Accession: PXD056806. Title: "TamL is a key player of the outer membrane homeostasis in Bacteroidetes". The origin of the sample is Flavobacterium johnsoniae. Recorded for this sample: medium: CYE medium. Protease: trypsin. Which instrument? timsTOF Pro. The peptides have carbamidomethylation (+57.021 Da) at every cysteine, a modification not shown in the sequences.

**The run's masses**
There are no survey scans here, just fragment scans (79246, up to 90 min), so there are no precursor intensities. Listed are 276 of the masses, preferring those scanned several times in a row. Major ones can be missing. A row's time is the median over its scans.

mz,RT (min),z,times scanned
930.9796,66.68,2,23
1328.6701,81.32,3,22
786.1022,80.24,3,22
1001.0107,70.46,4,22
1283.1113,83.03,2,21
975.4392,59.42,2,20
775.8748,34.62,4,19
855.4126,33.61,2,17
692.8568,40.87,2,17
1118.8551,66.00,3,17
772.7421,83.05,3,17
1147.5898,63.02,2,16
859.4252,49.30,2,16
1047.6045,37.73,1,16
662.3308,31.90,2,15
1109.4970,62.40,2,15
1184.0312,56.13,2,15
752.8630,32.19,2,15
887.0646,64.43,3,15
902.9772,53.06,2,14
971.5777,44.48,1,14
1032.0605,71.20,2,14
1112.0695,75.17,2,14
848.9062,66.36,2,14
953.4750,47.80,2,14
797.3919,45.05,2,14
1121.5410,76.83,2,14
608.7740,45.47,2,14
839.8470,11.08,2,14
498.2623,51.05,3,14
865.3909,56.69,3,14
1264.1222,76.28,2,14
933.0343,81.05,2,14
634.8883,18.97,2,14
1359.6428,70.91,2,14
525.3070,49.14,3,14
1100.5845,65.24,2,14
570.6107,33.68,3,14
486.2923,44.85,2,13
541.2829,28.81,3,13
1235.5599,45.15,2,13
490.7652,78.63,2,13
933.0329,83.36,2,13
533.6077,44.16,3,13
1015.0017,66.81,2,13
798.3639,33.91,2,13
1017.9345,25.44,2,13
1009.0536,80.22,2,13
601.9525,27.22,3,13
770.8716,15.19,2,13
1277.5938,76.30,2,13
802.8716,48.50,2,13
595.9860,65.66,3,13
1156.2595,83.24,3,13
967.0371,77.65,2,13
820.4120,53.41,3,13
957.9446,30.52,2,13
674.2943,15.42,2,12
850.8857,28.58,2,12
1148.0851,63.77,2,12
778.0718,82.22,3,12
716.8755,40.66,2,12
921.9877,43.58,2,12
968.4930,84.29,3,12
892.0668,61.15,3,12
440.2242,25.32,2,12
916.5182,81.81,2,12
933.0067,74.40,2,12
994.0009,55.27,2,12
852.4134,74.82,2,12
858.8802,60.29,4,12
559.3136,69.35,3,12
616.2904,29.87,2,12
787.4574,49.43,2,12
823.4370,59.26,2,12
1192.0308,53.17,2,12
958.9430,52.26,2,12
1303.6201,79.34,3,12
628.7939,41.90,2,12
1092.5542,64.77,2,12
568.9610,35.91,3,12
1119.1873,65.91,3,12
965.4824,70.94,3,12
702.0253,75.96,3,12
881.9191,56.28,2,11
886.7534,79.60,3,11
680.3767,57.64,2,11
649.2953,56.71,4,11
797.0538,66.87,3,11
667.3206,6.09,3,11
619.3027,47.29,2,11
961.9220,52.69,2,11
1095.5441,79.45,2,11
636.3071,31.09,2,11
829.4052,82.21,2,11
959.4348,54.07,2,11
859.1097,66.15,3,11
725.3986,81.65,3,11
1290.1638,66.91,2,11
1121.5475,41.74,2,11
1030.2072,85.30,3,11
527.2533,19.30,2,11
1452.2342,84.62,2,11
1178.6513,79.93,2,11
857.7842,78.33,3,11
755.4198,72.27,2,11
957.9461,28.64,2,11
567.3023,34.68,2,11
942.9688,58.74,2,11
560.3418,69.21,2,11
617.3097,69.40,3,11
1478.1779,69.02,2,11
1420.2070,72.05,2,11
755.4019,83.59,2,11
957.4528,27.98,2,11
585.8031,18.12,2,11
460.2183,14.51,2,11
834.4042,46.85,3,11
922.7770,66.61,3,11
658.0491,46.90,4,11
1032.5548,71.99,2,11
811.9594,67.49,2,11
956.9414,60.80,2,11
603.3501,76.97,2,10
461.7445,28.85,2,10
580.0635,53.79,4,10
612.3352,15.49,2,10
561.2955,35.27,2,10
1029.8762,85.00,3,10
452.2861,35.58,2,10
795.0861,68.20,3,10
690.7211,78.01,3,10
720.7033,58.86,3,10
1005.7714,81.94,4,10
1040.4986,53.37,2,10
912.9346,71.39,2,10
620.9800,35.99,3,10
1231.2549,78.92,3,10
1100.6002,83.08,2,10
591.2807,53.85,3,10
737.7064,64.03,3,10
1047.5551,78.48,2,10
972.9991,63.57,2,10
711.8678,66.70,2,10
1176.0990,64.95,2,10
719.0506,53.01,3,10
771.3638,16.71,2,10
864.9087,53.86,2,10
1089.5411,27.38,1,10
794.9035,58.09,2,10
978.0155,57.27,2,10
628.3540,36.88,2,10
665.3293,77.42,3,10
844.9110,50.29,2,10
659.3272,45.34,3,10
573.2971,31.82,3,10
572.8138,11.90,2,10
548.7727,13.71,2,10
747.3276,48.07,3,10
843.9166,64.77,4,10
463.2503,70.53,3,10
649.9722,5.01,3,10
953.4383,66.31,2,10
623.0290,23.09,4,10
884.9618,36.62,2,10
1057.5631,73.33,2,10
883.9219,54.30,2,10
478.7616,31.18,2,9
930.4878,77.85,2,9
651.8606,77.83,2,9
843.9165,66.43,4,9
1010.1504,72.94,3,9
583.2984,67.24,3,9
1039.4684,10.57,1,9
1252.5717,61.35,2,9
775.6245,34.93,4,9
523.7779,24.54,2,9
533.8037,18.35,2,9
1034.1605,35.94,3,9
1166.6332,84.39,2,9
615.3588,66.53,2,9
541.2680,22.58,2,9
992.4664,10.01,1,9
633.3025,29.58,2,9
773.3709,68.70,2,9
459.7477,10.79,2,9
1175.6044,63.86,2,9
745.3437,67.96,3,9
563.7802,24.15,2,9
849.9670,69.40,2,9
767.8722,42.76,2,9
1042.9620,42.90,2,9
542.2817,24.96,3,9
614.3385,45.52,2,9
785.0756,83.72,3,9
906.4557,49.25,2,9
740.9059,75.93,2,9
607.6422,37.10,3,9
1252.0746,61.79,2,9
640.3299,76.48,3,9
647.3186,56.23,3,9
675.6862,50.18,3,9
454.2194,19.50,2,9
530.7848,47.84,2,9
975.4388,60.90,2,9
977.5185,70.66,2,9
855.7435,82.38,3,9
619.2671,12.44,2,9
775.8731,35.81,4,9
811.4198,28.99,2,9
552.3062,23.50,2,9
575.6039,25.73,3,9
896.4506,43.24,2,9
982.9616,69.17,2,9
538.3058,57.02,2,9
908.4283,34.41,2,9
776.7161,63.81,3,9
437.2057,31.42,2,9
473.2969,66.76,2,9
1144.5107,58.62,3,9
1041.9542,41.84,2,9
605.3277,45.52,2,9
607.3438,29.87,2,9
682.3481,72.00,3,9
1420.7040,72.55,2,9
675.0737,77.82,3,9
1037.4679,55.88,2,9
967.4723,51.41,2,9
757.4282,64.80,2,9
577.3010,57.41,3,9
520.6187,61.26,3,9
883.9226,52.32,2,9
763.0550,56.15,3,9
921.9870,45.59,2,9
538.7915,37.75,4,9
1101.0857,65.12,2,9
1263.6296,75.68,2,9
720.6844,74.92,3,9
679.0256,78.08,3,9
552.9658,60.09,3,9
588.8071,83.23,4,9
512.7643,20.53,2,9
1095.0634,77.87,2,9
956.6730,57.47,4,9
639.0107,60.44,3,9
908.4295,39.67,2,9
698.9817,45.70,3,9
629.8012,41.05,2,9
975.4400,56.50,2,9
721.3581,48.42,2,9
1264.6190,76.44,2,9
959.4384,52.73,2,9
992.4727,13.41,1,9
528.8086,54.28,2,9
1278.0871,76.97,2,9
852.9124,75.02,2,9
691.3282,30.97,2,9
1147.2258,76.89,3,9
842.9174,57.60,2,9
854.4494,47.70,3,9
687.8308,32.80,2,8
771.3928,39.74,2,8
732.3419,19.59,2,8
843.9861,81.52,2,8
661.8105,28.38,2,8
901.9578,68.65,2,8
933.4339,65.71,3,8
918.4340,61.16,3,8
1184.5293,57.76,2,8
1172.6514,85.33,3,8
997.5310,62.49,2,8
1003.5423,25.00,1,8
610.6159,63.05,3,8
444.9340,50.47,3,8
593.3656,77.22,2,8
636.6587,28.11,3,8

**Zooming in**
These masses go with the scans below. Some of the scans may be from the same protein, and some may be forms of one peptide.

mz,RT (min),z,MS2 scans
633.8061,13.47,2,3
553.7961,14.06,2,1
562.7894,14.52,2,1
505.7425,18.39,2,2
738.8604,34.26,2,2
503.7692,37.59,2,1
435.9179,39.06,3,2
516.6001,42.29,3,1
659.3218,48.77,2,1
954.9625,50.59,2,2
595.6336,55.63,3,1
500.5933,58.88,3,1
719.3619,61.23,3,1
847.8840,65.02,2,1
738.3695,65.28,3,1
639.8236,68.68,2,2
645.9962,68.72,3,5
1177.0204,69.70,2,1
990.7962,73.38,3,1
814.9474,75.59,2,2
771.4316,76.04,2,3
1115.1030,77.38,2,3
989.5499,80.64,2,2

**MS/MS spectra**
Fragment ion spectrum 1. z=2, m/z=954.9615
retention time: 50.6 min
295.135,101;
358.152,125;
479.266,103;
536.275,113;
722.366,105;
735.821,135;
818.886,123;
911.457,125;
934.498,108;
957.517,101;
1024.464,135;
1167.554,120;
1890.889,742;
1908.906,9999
Best hit: SKNGLQDSEVEWNFQK - 60%
Ions assigned:
- y4+, 536.28
- y5+, 722.37
- y15++, 911.46
- b13-NH3++, 735.82
- precursor+, 1908.91

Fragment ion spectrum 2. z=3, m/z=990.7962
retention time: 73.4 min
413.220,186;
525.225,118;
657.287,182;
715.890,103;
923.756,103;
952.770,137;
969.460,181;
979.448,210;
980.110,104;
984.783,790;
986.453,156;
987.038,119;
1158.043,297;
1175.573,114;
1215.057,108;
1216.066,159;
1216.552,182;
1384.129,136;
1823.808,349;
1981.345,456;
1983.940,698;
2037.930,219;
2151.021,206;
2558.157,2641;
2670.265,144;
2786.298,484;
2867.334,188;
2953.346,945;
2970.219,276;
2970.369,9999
Best hit: NANLEDYITIHEDNFFDTEKEVEGK - 90%
Ions assigned:
- y15+, 1823.81
- y17+, 2037.93
- y18+, 2151.02
- y20++, 1215.06
- y21+, 2558.16
- b4+, 413.22
- b6+, 657.29
- b23++, 1384.13
- b5-NH3+, 525.23
- precursor-H2O+++, 984.78
- precursor+, 2970.37

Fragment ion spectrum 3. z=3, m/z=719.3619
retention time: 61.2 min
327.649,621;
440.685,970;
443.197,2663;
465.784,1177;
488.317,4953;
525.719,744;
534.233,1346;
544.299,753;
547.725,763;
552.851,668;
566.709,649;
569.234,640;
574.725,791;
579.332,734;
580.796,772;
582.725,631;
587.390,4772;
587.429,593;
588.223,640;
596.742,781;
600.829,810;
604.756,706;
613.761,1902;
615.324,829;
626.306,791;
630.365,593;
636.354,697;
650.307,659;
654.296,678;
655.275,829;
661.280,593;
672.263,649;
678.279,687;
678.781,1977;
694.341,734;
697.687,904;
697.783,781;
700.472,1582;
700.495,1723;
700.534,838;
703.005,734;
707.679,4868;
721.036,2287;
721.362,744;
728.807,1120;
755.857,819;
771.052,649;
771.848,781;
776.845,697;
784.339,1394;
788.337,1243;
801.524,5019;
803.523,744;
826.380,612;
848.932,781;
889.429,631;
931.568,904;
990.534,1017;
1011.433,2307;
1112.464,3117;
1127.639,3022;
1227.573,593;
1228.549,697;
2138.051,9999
Best hit: RGDNPNENNTNETLVSILR - 99%
Ions assigned:
- y4+, 488.32
- y5+, 587.39
- y6+, 700.47
- y7+, 801.52
- y8++, 465.78
- b4+, 443.20
- b6+, 654.30
- b6++, 327.65
- b9+, 1011.43
- b10+, 1112.46
- b11++, 613.76
- b12++, 678.28
- b13++, 728.81
- y10-H2O+, 1127.64
- y15-NH3++, 848.93
- b8-NH3++, 440.69
- b10-H2O++, 547.73
- b11-H2O++, 604.76
- b14-NH3++, 776.85
- b15-NH3++, 826.38
- internal-PNENN, 569.23

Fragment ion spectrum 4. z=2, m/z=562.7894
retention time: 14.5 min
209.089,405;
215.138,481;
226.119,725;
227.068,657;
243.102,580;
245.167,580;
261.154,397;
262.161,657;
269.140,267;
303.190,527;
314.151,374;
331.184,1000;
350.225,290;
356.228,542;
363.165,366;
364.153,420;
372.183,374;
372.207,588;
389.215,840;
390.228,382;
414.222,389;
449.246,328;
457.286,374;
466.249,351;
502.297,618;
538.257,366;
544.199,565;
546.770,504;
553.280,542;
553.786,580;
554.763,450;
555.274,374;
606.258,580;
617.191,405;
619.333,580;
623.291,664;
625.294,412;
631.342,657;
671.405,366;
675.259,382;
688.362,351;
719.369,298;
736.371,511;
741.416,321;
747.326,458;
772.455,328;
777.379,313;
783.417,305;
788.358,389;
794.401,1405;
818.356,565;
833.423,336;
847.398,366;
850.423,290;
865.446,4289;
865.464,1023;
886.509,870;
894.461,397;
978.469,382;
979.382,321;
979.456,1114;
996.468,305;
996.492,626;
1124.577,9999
Best hit: KMAYEIQNK - 99%
Ions assigned:
- y2+, 261.15
- y3+, 389.22
- y4+, 502.30
- y5+, 631.34
- y6+, 794.40
- y7+, 865.45
- y8+, 996.49
- b3+, 331.18
- b5+, 623.29
- b6+, 736.37
- b8+, 978.47
- y3-NH3+, 372.18
- y6-NH3+, 777.38
- y8-NH3+, 979.46
- b3-NH3+, 314.15
- b5-NH3+, 606.26
- b7-NH3+, 847.40
- a3+, 303.19
- precursor-H2O++, 553.79
- precursor+, 1124.58
- internal-AYE, 364.15

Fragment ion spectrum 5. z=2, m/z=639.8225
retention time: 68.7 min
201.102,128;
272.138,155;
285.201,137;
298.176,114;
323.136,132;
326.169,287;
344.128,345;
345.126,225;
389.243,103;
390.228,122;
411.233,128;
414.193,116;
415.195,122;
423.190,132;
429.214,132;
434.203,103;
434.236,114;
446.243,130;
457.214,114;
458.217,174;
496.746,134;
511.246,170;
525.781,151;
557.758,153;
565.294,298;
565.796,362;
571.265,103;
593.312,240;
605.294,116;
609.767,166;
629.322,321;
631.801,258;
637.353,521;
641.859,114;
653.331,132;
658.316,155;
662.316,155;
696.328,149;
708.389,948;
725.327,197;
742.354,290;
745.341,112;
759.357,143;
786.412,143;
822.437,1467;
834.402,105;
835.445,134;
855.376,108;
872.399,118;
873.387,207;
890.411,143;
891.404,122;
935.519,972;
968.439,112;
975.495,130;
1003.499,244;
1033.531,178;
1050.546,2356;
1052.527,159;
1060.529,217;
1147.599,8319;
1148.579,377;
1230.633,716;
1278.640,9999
Best hit: MPDLNAFTIEK - 99%
Ions assigned:
- y3+, 389.24
- y5+, 637.35
- y6+, 708.39
- y7+, 822.44
- y8+, 935.52
- y9+, 1050.55
- y9++, 525.78
- y10+, 1147.60
- b3+, 344.13
- b4+, 457.21
- b5+, 571.27
- b8+, 890.41
- b9+, 1003.50
- y9-NH3+, 1033.53
- y10-H2O++, 565.29
- y10-NH3++, 565.80
- b8-H2O+, 872.40
- b8-NH3+, 873.39
- a2+, 201.10
- a9+, 975.50
- precursor+, 1278.64
- internal-NAFT, 434.20
- internal-LNAF, 446.24

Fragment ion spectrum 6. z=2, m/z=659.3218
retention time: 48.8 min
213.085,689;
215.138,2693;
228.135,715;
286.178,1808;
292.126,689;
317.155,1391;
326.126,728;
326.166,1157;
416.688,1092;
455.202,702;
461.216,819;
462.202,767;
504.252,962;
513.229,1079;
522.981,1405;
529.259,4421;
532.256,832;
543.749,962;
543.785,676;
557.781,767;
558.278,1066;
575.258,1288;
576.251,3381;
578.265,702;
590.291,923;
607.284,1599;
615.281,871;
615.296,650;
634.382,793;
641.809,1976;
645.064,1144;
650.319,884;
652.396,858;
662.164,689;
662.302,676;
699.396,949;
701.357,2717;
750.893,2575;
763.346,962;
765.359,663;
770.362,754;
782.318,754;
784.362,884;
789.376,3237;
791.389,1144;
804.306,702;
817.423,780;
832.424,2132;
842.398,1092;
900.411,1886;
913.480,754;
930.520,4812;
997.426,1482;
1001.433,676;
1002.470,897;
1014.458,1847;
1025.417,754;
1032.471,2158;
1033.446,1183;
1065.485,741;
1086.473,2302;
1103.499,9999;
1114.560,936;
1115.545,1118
Best hit: TIAEDKMPDLNA - 45%
Ions assigned:
- y5+, 529.26
- y9+, 1032.47
- y10+, 1103.50
- b2+, 215.14
- b3+, 286.18
- b7+, 789.38
- b10+, 1114.56
- b10++, 557.78
- y9-H2O+, 1014.46
- y10-NH3+, 1086.47
- y10-NH3++, 543.75
- precursor-H2O++, 650.32
- b10++ M+1, 558.28

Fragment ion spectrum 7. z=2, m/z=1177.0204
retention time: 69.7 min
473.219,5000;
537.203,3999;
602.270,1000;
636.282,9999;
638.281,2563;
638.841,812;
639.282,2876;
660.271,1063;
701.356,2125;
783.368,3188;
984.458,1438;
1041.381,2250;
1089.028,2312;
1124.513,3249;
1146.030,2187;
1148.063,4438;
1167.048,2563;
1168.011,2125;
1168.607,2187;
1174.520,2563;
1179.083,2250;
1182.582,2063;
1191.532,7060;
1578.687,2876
Best hit: EIETFCQQNYGVTFPMM[Oxidation]NK - 30%; or EIETFCQQNYGVTFPM[Oxidation]MNK - 30%
The fragments leave the site open.
Ions assigned for the first candidate:
- y5+, 636.28
- y10++, 602.27
- b4+, 473.22
- precursor-H2O++, 1168.01

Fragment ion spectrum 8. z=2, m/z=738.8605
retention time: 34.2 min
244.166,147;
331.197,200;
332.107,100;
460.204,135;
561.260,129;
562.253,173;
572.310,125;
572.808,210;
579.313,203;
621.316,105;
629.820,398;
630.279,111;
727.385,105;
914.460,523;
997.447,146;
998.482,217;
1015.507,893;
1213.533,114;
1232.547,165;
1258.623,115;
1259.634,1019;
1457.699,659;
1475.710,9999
Best hit: no reliable match

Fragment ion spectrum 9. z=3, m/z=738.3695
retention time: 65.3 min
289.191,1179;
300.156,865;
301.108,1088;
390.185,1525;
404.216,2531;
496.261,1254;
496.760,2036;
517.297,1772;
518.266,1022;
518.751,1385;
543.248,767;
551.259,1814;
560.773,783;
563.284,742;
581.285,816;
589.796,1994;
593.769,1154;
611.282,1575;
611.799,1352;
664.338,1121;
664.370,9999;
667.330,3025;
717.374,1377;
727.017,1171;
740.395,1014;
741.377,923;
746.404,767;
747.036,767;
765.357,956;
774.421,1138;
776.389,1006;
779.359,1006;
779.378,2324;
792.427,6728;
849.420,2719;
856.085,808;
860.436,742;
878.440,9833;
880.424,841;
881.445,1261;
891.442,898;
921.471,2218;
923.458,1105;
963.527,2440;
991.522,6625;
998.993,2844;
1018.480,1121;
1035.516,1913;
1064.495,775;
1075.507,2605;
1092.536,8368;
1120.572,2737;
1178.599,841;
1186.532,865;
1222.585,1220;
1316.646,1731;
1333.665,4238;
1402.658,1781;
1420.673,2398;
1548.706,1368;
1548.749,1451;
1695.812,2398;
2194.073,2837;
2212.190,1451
Best hit: unknown
Some peaks fit a peptide that may have been co-isolated: LGEHNIDVLEGNEQFINAAK [z=3] - b3+ 300.16, b5+ 551.26, b6+ 664.34, b8+ 878.44, b9+ 991.52, b13+ 1420.67

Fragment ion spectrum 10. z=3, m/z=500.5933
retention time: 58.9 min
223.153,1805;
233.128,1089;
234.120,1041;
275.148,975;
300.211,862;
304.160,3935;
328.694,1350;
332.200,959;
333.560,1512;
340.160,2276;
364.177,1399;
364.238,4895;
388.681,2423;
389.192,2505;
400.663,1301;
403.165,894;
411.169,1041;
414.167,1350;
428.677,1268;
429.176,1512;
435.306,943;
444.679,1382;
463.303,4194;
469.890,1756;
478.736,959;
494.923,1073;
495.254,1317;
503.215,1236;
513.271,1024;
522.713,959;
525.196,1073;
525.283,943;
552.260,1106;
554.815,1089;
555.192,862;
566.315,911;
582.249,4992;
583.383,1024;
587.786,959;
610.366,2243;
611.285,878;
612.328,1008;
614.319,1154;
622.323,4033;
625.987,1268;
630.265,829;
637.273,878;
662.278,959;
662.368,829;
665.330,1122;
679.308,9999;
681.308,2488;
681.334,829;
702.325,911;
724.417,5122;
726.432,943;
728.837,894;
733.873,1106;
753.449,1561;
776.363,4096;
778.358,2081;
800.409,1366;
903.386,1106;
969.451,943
Best hit: LHIVFNPPYDER - 99%
Ions assigned:
- y2+, 304.16
- y4+, 582.25
- y5+, 679.31
- y5++, 340.16
- y6+, 776.36
- y6++, 388.68
- b3+, 364.24
- b4+, 463.30
- b5+, 610.37
- b6+, 724.42
- y5-NH3+, 662.28
- a2+, 223.15
- a4+, 435.31
- precursor-NH3+++, 494.92
- precursor-NH3+++ M+1, 495.25

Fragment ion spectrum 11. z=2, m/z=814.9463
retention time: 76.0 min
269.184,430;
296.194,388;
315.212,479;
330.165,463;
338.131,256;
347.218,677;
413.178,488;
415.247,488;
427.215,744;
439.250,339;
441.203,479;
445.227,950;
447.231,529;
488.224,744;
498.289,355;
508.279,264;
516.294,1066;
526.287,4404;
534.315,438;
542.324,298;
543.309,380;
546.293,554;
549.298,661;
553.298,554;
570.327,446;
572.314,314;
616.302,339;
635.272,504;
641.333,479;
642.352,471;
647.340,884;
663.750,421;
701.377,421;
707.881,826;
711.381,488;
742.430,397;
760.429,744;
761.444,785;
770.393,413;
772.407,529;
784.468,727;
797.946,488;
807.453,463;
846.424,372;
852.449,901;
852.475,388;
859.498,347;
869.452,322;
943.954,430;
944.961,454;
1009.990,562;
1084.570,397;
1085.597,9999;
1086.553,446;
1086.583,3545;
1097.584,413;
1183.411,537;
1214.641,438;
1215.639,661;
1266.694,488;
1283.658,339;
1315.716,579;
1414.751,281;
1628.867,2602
Best hit: TLVTEPEVINWIKS - 90%
Ions assigned:
- y5+, 647.34
- y6+, 760.43
- y7+, 859.50
- y9+, 1085.60
- y9++, 543.31
- y10+, 1214.64
- y12+, 1414.75
- y12++, 707.88
- b4+, 415.25
- b7+, 770.39
- b8+, 869.45
- y6-H2O+, 742.43
- b3-H2O+, 296.19
- b5-H2O+, 526.29
- internal-VTE, 330.17
- internal-VTEP, 427.22
- internal-PEVI, 439.25
- internal-PEVIN, 553.30

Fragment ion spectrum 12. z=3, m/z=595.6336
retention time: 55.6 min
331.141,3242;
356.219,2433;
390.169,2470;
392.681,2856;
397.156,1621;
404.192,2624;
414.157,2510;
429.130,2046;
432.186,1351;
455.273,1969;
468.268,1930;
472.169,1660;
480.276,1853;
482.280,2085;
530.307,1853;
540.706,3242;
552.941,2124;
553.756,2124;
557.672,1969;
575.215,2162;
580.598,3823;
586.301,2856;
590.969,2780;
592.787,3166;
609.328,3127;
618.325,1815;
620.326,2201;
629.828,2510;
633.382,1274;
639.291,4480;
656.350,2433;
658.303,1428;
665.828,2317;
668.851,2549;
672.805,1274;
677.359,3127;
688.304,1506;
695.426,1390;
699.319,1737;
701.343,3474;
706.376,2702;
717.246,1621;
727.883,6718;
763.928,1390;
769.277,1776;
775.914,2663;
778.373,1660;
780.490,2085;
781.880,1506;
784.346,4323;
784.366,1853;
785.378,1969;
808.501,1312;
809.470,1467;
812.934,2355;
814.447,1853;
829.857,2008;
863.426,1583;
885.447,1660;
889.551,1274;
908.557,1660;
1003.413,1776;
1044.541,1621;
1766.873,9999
Best hit: CGLTPQYKDLEAVYK - 90%
Ions assigned:
- y4+, 480.28
- y5+, 609.33
- y11++, 677.36
- y12++, 727.88
- y14++, 812.93
- b3+, 331.14
- b4+, 432.19
- y10-NH3++, 620.33
- y11-NH3++, 668.85
- y13-NH3++, 775.91
- b6-H2O+, 639.29

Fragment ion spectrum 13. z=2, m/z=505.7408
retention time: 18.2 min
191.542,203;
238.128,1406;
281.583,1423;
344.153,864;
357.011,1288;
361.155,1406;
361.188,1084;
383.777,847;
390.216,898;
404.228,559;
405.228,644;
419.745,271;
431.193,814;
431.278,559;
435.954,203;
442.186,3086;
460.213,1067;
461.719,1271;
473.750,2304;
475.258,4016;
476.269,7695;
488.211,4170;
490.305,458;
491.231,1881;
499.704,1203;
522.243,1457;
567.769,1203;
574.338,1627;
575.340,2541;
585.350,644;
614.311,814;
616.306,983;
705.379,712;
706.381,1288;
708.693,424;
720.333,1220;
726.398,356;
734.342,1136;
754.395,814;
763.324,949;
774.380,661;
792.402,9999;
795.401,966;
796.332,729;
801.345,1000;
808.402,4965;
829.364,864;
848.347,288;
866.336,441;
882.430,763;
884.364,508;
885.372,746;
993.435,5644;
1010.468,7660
Best hit: AMSM[Oxidation]VAGTAR - 55%; or AM[Oxidation]SMVAGTAR - 35%
The fragments leave the site open.
Ions assigned for the first candidate:
- y4+, 404.23
- y6+, 574.34
- y7++, 361.19
- y8+, 808.40

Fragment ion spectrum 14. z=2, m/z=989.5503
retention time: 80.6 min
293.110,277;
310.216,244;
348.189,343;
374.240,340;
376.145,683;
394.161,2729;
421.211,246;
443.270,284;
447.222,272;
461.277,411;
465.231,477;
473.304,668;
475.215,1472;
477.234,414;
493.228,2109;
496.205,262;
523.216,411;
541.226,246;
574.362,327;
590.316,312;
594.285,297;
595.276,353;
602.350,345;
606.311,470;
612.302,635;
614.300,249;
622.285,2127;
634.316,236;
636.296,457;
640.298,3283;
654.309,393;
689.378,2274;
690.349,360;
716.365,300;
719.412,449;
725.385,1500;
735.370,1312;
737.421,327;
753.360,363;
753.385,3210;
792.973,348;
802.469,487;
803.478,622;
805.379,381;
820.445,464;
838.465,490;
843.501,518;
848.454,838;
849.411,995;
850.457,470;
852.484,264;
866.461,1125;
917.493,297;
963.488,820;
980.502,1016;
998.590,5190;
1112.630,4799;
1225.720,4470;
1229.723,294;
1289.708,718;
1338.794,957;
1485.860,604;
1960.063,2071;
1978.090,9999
Best hit: YETVFILNPVLSEVQVK - 99%
Ions assigned:
- y3+, 374.24
- y4+, 473.30
- y5+, 602.35
- y6+, 689.38
- y7+, 802.47
- y9+, 998.59
- y10+, 1112.63
- y11+, 1225.72
- y12+, 1338.79
- y13+, 1485.86
- y14++, 792.97
- y15++, 843.50
- b2+, 293.11
- b3+, 394.16
- b4+, 493.23
- b5+, 640.30
- b6+, 753.39
- b7+, 866.46
- b8+, 980.50
- b11+, 1289.71
- b3-H2O+, 376.15
- b4-H2O+, 475.22
- b5-H2O+, 622.29
- b6-H2O+, 735.37
- b7-H2O+, 848.45
- b8-NH3+, 963.49
- a4+, 465.23
- a5+, 612.30
- a6+, 725.39
- a7+, 838.47
- precursor+, 1978.09
- internal-TVF, 348.19
- internal-TVFI, 461.28
- internal-ETVF, 477.23

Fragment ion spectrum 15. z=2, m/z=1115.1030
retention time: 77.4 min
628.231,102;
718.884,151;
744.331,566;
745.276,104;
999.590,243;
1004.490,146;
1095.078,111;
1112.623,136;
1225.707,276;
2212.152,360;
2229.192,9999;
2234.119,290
Against scan 14, this peptide measures about 251.11 Da heavier. The peaks in common include that scan's y10+ and y11+. Moved by the same mass: that scan's b4+ to 744.33 (b6+ here), b6+ to 1004.49 (b8+ here).
Best hit: NHYETVFILNPVLSEVQVK - 60%
Ions assigned:
- y10+, 1112.62
- y11+, 1225.71
- b6+, 744.33
- b8+, 1004.49
- b5-NH3+, 628.23
- precursor+, 2229.19

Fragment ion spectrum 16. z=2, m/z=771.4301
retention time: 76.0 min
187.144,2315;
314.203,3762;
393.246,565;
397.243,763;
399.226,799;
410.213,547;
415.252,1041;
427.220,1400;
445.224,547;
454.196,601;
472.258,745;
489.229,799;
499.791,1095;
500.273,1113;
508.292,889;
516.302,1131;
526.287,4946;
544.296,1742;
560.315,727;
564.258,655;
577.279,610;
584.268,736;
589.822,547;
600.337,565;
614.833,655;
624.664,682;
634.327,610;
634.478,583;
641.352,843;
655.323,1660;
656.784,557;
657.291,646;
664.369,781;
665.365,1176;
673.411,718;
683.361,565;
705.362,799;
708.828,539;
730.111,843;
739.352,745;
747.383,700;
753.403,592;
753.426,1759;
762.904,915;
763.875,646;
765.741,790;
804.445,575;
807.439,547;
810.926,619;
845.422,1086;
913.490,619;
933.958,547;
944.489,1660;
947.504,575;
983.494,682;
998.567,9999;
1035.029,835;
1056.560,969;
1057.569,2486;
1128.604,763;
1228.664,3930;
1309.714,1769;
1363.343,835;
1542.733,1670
Compared with scan 11, this peptide measures about 87.03 Da lighter. Shared peaks include that scan's b4+. Shifted by that mass, divided by the ion's charge: that scan's y5+ to 560.32 (y4+ here), y6+ to 673.41 (y5+ here), y9+ to 998.57 (y8+ here), y9++ to 499.79 (y8++ here), y12++ to 664.37 (y11++ here).
Best hit: TLVTEPEVINWIK - 99%
Ions assigned:
- y4+, 560.32
- y5+, 673.41
- y8+, 998.57
- y8++, 499.79
- y10+, 1228.66
- y10++, 614.83
- y11++, 664.37
- b3+, 314.20
- b4+, 415.25
- b5+, 544.30
- b6+, 641.35
- y11-H2O+, 1309.71
- b4-H2O+, 397.24
- b5-H2O+, 526.29
- a2+, 187.14
- a5+, 516.30
- precursor-NH3++, 762.90
- internal-VTEP, 427.22

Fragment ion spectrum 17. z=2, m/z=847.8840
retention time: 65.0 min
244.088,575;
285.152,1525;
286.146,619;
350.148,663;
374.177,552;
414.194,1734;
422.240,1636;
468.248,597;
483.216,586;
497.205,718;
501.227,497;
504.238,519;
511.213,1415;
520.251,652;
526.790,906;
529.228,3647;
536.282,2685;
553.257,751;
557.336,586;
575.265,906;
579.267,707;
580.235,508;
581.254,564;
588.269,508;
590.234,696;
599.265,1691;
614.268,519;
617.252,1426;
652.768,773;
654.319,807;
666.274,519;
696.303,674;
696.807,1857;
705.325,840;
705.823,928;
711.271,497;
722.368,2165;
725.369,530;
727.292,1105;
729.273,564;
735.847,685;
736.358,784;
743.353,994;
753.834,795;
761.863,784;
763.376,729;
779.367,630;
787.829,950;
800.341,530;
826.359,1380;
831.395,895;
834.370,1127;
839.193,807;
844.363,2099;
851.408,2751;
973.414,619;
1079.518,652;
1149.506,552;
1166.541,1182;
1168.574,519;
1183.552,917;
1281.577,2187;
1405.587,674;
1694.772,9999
Best hit: N[Deamidated]GLQDSEVEWNFQK - 99%
Ions assigned:
- y3+, 422.24
- y4+, 536.28
- y5+, 722.37
- y6+, 851.41
- y8+, 1079.52
- y9+, 1166.54
- y10+, 1281.58
- y11++, 705.33
- y12++, 761.86
- b4+, 414.19
- b5+, 529.23
- b8+, 844.36
- b9+, 973.41
- y6-NH3+, 834.37
- y9-NH3+, 1149.51
- y9-NH3++, 575.27
- y11-H2O++, 696.30
- y11-NH3++, 696.81
- b5-H2O+, 511.21
- b7-H2O+, 727.29
- b8-H2O+, 826.36
- a5+, 501.23
- precursor+, 1694.77
- y11++ M+1, 705.82

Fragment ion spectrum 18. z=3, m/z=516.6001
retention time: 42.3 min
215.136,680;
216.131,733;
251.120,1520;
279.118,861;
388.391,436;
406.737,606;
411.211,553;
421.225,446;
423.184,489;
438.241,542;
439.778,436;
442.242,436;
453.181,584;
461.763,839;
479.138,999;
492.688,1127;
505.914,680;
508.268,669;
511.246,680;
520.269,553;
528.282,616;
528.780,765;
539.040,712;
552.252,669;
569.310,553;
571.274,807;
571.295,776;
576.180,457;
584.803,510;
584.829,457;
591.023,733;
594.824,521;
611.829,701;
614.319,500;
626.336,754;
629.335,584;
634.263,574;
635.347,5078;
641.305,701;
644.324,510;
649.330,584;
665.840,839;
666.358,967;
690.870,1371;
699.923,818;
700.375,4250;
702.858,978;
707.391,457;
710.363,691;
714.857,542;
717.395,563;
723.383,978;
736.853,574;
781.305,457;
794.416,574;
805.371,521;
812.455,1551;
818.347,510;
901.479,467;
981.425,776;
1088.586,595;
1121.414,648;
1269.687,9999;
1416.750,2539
Best hit: MFTIDQIKEAHSK - 99%
Ions assigned:
- y4+, 442.24
- y5+, 571.30
- y7+, 812.46
- y7++, 406.74
- y9++, 528.28
- y10++, 584.83
- y11+, 1269.69
- y11++, 635.35
- y12+, 1416.75
- b2+, 279.12
- y2-H2O+, 216.13
- y8-H2O++, 461.76
- y11-H2O++, 626.34
- y12-NH3++, 700.38
- b11-NH3++, 649.33
- a2+, 251.12
- y9++ M+1, 528.78

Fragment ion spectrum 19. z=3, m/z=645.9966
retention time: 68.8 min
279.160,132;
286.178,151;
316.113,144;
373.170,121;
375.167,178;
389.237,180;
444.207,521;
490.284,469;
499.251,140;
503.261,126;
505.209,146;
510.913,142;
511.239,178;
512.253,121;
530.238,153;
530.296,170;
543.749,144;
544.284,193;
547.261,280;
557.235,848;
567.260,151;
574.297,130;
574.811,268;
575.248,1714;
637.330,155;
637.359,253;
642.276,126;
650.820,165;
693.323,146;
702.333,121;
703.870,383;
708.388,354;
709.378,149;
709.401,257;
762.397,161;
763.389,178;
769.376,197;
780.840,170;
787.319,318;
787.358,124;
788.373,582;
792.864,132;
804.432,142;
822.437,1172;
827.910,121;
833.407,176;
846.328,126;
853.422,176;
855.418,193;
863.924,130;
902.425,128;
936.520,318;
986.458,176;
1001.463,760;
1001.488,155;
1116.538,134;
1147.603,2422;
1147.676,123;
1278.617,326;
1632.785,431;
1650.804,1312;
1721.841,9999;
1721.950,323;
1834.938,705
Against scan 5, this peptide measures about 657.34 Da heavier. Shared peaks include that scan's y3+, y5+, y6+, y7+ and y10+. Moved by the same mass: scan 5's b3+ to 1001.46 (b9+ here).
Best hit: TIAEDKMPDLNAFTIEK - 99%
Ions assigned:
- y3+, 389.24
- y4+, 490.28
- y5+, 637.36
- y6+, 708.39
- y7+, 822.44
- y10+, 1147.60
- y10++, 574.30
- y11+, 1278.62
- y12++, 703.87
- y14+, 1650.80
- y15+, 1721.84
- y16+, 1834.94
- b3+, 286.18
- b5+, 530.24
- b9+, 1001.46
- y7-H2O+, 804.43
- y14-H2O+, 1632.79
- internal-AED, 316.11
- internal-EDK, 373.17
- internal-DKM, 375.17
- internal-AEDK, 444.21

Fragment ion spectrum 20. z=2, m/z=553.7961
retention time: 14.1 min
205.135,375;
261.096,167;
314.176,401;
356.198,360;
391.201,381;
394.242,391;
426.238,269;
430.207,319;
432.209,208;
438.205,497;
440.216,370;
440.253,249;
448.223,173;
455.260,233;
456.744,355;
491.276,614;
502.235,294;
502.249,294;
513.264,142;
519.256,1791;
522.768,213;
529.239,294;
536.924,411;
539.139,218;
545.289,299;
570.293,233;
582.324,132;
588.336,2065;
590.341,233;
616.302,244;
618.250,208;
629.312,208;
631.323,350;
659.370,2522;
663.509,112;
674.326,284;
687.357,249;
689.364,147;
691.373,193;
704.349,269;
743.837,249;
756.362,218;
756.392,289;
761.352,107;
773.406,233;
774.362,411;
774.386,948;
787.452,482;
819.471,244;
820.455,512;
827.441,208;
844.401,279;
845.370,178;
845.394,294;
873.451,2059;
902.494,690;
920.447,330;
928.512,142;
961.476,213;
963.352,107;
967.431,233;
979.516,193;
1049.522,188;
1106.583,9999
Best hit: GFDKAPSAVSK - 99%
Ions assigned:
- y5+, 491.28
- y6+, 588.34
- y7+, 659.37
- y8+, 787.45
- y8++, 394.24
- y9+, 902.49
- b4+, 448.22
- b5+, 519.26
- b6+, 616.30
- b8+, 774.39
- b9+, 873.45
- b4-H2O+, 430.21
- b5-NH3+, 502.24
- b8-H2O+, 756.36
- precursor-NH3++, 545.29
- precursor+, 1106.58

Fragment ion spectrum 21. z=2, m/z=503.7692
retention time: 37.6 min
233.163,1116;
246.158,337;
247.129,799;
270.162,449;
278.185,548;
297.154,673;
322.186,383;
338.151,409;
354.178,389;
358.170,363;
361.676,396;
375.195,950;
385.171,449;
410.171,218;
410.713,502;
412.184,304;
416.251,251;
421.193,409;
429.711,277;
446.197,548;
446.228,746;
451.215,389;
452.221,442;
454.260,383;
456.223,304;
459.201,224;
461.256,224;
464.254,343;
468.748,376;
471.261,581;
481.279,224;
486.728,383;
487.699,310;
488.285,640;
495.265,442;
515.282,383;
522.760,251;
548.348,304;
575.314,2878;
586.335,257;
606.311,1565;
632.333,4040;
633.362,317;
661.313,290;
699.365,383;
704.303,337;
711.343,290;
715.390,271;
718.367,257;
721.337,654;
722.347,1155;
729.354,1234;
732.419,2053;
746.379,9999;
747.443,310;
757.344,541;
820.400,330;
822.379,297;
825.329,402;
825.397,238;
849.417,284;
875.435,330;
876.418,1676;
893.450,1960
Best hit: LFNGSLEAR - 99%
Ions assigned:
- y2+, 246.16
- y3+, 375.20
- y4+, 488.29
- y5+, 575.31
- y7+, 746.38
- y8+, 893.45
- b6+, 632.33
- y4-NH3+, 471.26
- y7-NH3+, 729.35
- y8-H2O+, 875.44
- y8-NH3+, 876.42
- b3-NH3+, 358.17
- a2+, 233.16
- precursor-NH3++, 495.27

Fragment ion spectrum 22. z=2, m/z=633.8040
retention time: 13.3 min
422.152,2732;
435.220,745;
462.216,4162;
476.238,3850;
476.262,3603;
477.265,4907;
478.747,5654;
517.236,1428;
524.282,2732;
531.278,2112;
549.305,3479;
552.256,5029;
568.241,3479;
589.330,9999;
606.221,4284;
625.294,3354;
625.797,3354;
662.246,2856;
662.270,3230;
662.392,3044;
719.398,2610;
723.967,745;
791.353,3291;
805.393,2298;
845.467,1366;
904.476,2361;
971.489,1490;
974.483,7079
Best hit: EYEQQLANGSK - 90%
Ions assigned:
- y5+, 476.24
- y6+, 589.33
- y9+, 974.48
- b3+, 422.15
- b6+, 791.35
- y9-H2O++, 478.75
- precursor-NH3++, 625.29
- precursor-NH3++ M+1, 625.80

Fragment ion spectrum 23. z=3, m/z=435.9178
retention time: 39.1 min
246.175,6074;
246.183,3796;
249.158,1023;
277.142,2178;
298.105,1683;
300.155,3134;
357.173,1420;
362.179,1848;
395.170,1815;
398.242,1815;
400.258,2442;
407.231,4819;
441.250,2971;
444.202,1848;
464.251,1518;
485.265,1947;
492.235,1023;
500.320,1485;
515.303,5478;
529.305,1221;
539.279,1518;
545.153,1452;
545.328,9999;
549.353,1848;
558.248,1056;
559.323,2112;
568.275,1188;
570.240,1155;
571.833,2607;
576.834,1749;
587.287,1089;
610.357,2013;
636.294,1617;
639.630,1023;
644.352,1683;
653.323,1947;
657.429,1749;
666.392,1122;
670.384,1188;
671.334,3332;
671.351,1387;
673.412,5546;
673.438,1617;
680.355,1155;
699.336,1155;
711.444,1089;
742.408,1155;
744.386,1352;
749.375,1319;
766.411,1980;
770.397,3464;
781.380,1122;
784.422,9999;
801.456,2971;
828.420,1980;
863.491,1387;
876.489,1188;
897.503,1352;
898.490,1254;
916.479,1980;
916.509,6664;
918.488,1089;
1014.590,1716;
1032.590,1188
Best hit: YLINEKGELVK - 99%
Ions assigned:
- y2+, 246.18
- y5+, 545.33
- y6+, 673.41
- y8+, 916.51
- y9++, 515.30
- y10++, 571.83
- y8-H2O+, 898.49
- b6-NH3+, 744.39
- a2+, 249.16
- internal-GEL, 300.16

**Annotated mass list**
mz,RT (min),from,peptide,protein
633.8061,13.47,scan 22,EYEQQLANGSK,Homospermidine synthase (Spermidine-specific) (A0A1M5UYE9)
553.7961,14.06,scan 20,GFDKAPSAVSK,Putative N6-adenine-specific DNA methylase (A0A1M7BIS7)
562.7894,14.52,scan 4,KMAYEIQNK,rpsF
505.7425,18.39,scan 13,AMSM[Oxidation]VAGTAR (site uncertain),rplK
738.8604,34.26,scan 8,no label,-
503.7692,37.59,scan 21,LFNGSLEAR,Putative N6-adenine-specific DNA methylase (A0A1M7BIS7)
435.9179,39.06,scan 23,YLINEKGELVK,Glutathione peroxidase (A0A1J7C583)
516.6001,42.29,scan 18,MFTIDQIKEAHSK,"Uncharacterized conserved protein YbcV, DUF1398 family (A0A1M5M3F6)"
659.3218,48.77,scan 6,TIAEDKMPDLNA (only a guess),"rplK, if the peptide is right"
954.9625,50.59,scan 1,SKNGLQDSEVEWNFQK (uncertain),"Glutathione peroxidase (A0A1J7C583), if the peptide is right"
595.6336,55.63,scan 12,CGLTPQYKDLEAVYK,Glutathione peroxidase (A0A1J7C583)
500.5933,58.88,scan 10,LHIVFNPPYDER,Putative N6-adenine-specific DNA methylase (A0A1M7BIS7)
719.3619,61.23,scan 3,RGDNPNENNTNETLVSILR,Peptidyl-dipeptidase Dcp Metallo peptidase. MEROPS family M03A (A0A1M5GA07)
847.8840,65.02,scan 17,N[Deamidated]GLQDSEVEWNFQK,Glutathione peroxidase (A0A1J7C583)
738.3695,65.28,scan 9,no label,-
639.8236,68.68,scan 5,MPDLNAFTIEK,rplK
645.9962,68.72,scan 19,TIAEDKMPDLNAFTIEK,rplK
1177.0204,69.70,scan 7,EIETFCQQNYGVTFPMM[Oxidation]NK (only a guess),"Glutathione peroxidase (A0A1J7C583), if the peptide is right"
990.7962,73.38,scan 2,NANLEDYITIHEDNFFDTEKEVEGK,Putative N6-adenine-specific DNA methylase (A0A1M7BIS7)
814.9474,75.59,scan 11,TLVTEPEVINWIKS,Glutathione peroxidase (A0A1J7C583)
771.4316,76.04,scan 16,TLVTEPEVINWIK,Glutathione peroxidase (A0A1J7C583)
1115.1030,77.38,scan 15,NHYETVFILNPVLSEVQVK (uncertain),"rpsF, if the peptide is right"
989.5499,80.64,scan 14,YETVFILNPVLSEVQVK,rpsF

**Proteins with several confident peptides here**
- Scans 2, 10, 20 and 21: 4 peptides of Putative N6-adenine-specific DNA methylase (SAMN05444388_105241, A0A1M7BIS7). These scans cover residues 259-269, 276-312 and 360-368 of its 387 residues.
- Scans 4 and 14: 2 peptides of Small ribosomal subunit protein bS6 (rpsF, A5FE77). These scans cover residues 4-20 and 47-55 of its 113 residues. Scan 15 may belong here too.
- Scans 5, 13 and 19: 3 peptides of Large ribosomal subunit protein uL11 (rplK, A5FIK2). These scans cover residues 107-133 of its 145 residues. Scan 6 may belong here too.
- Scans 11, 12, 16, 17 and 23: 5 peptides of Glutathione peroxidase (BKM63_18440, A0A1J7C583). These scans cover residues 72-86, 152-176 and 182-195 of its 195 residues. Scans 1 and 7 may belong here too.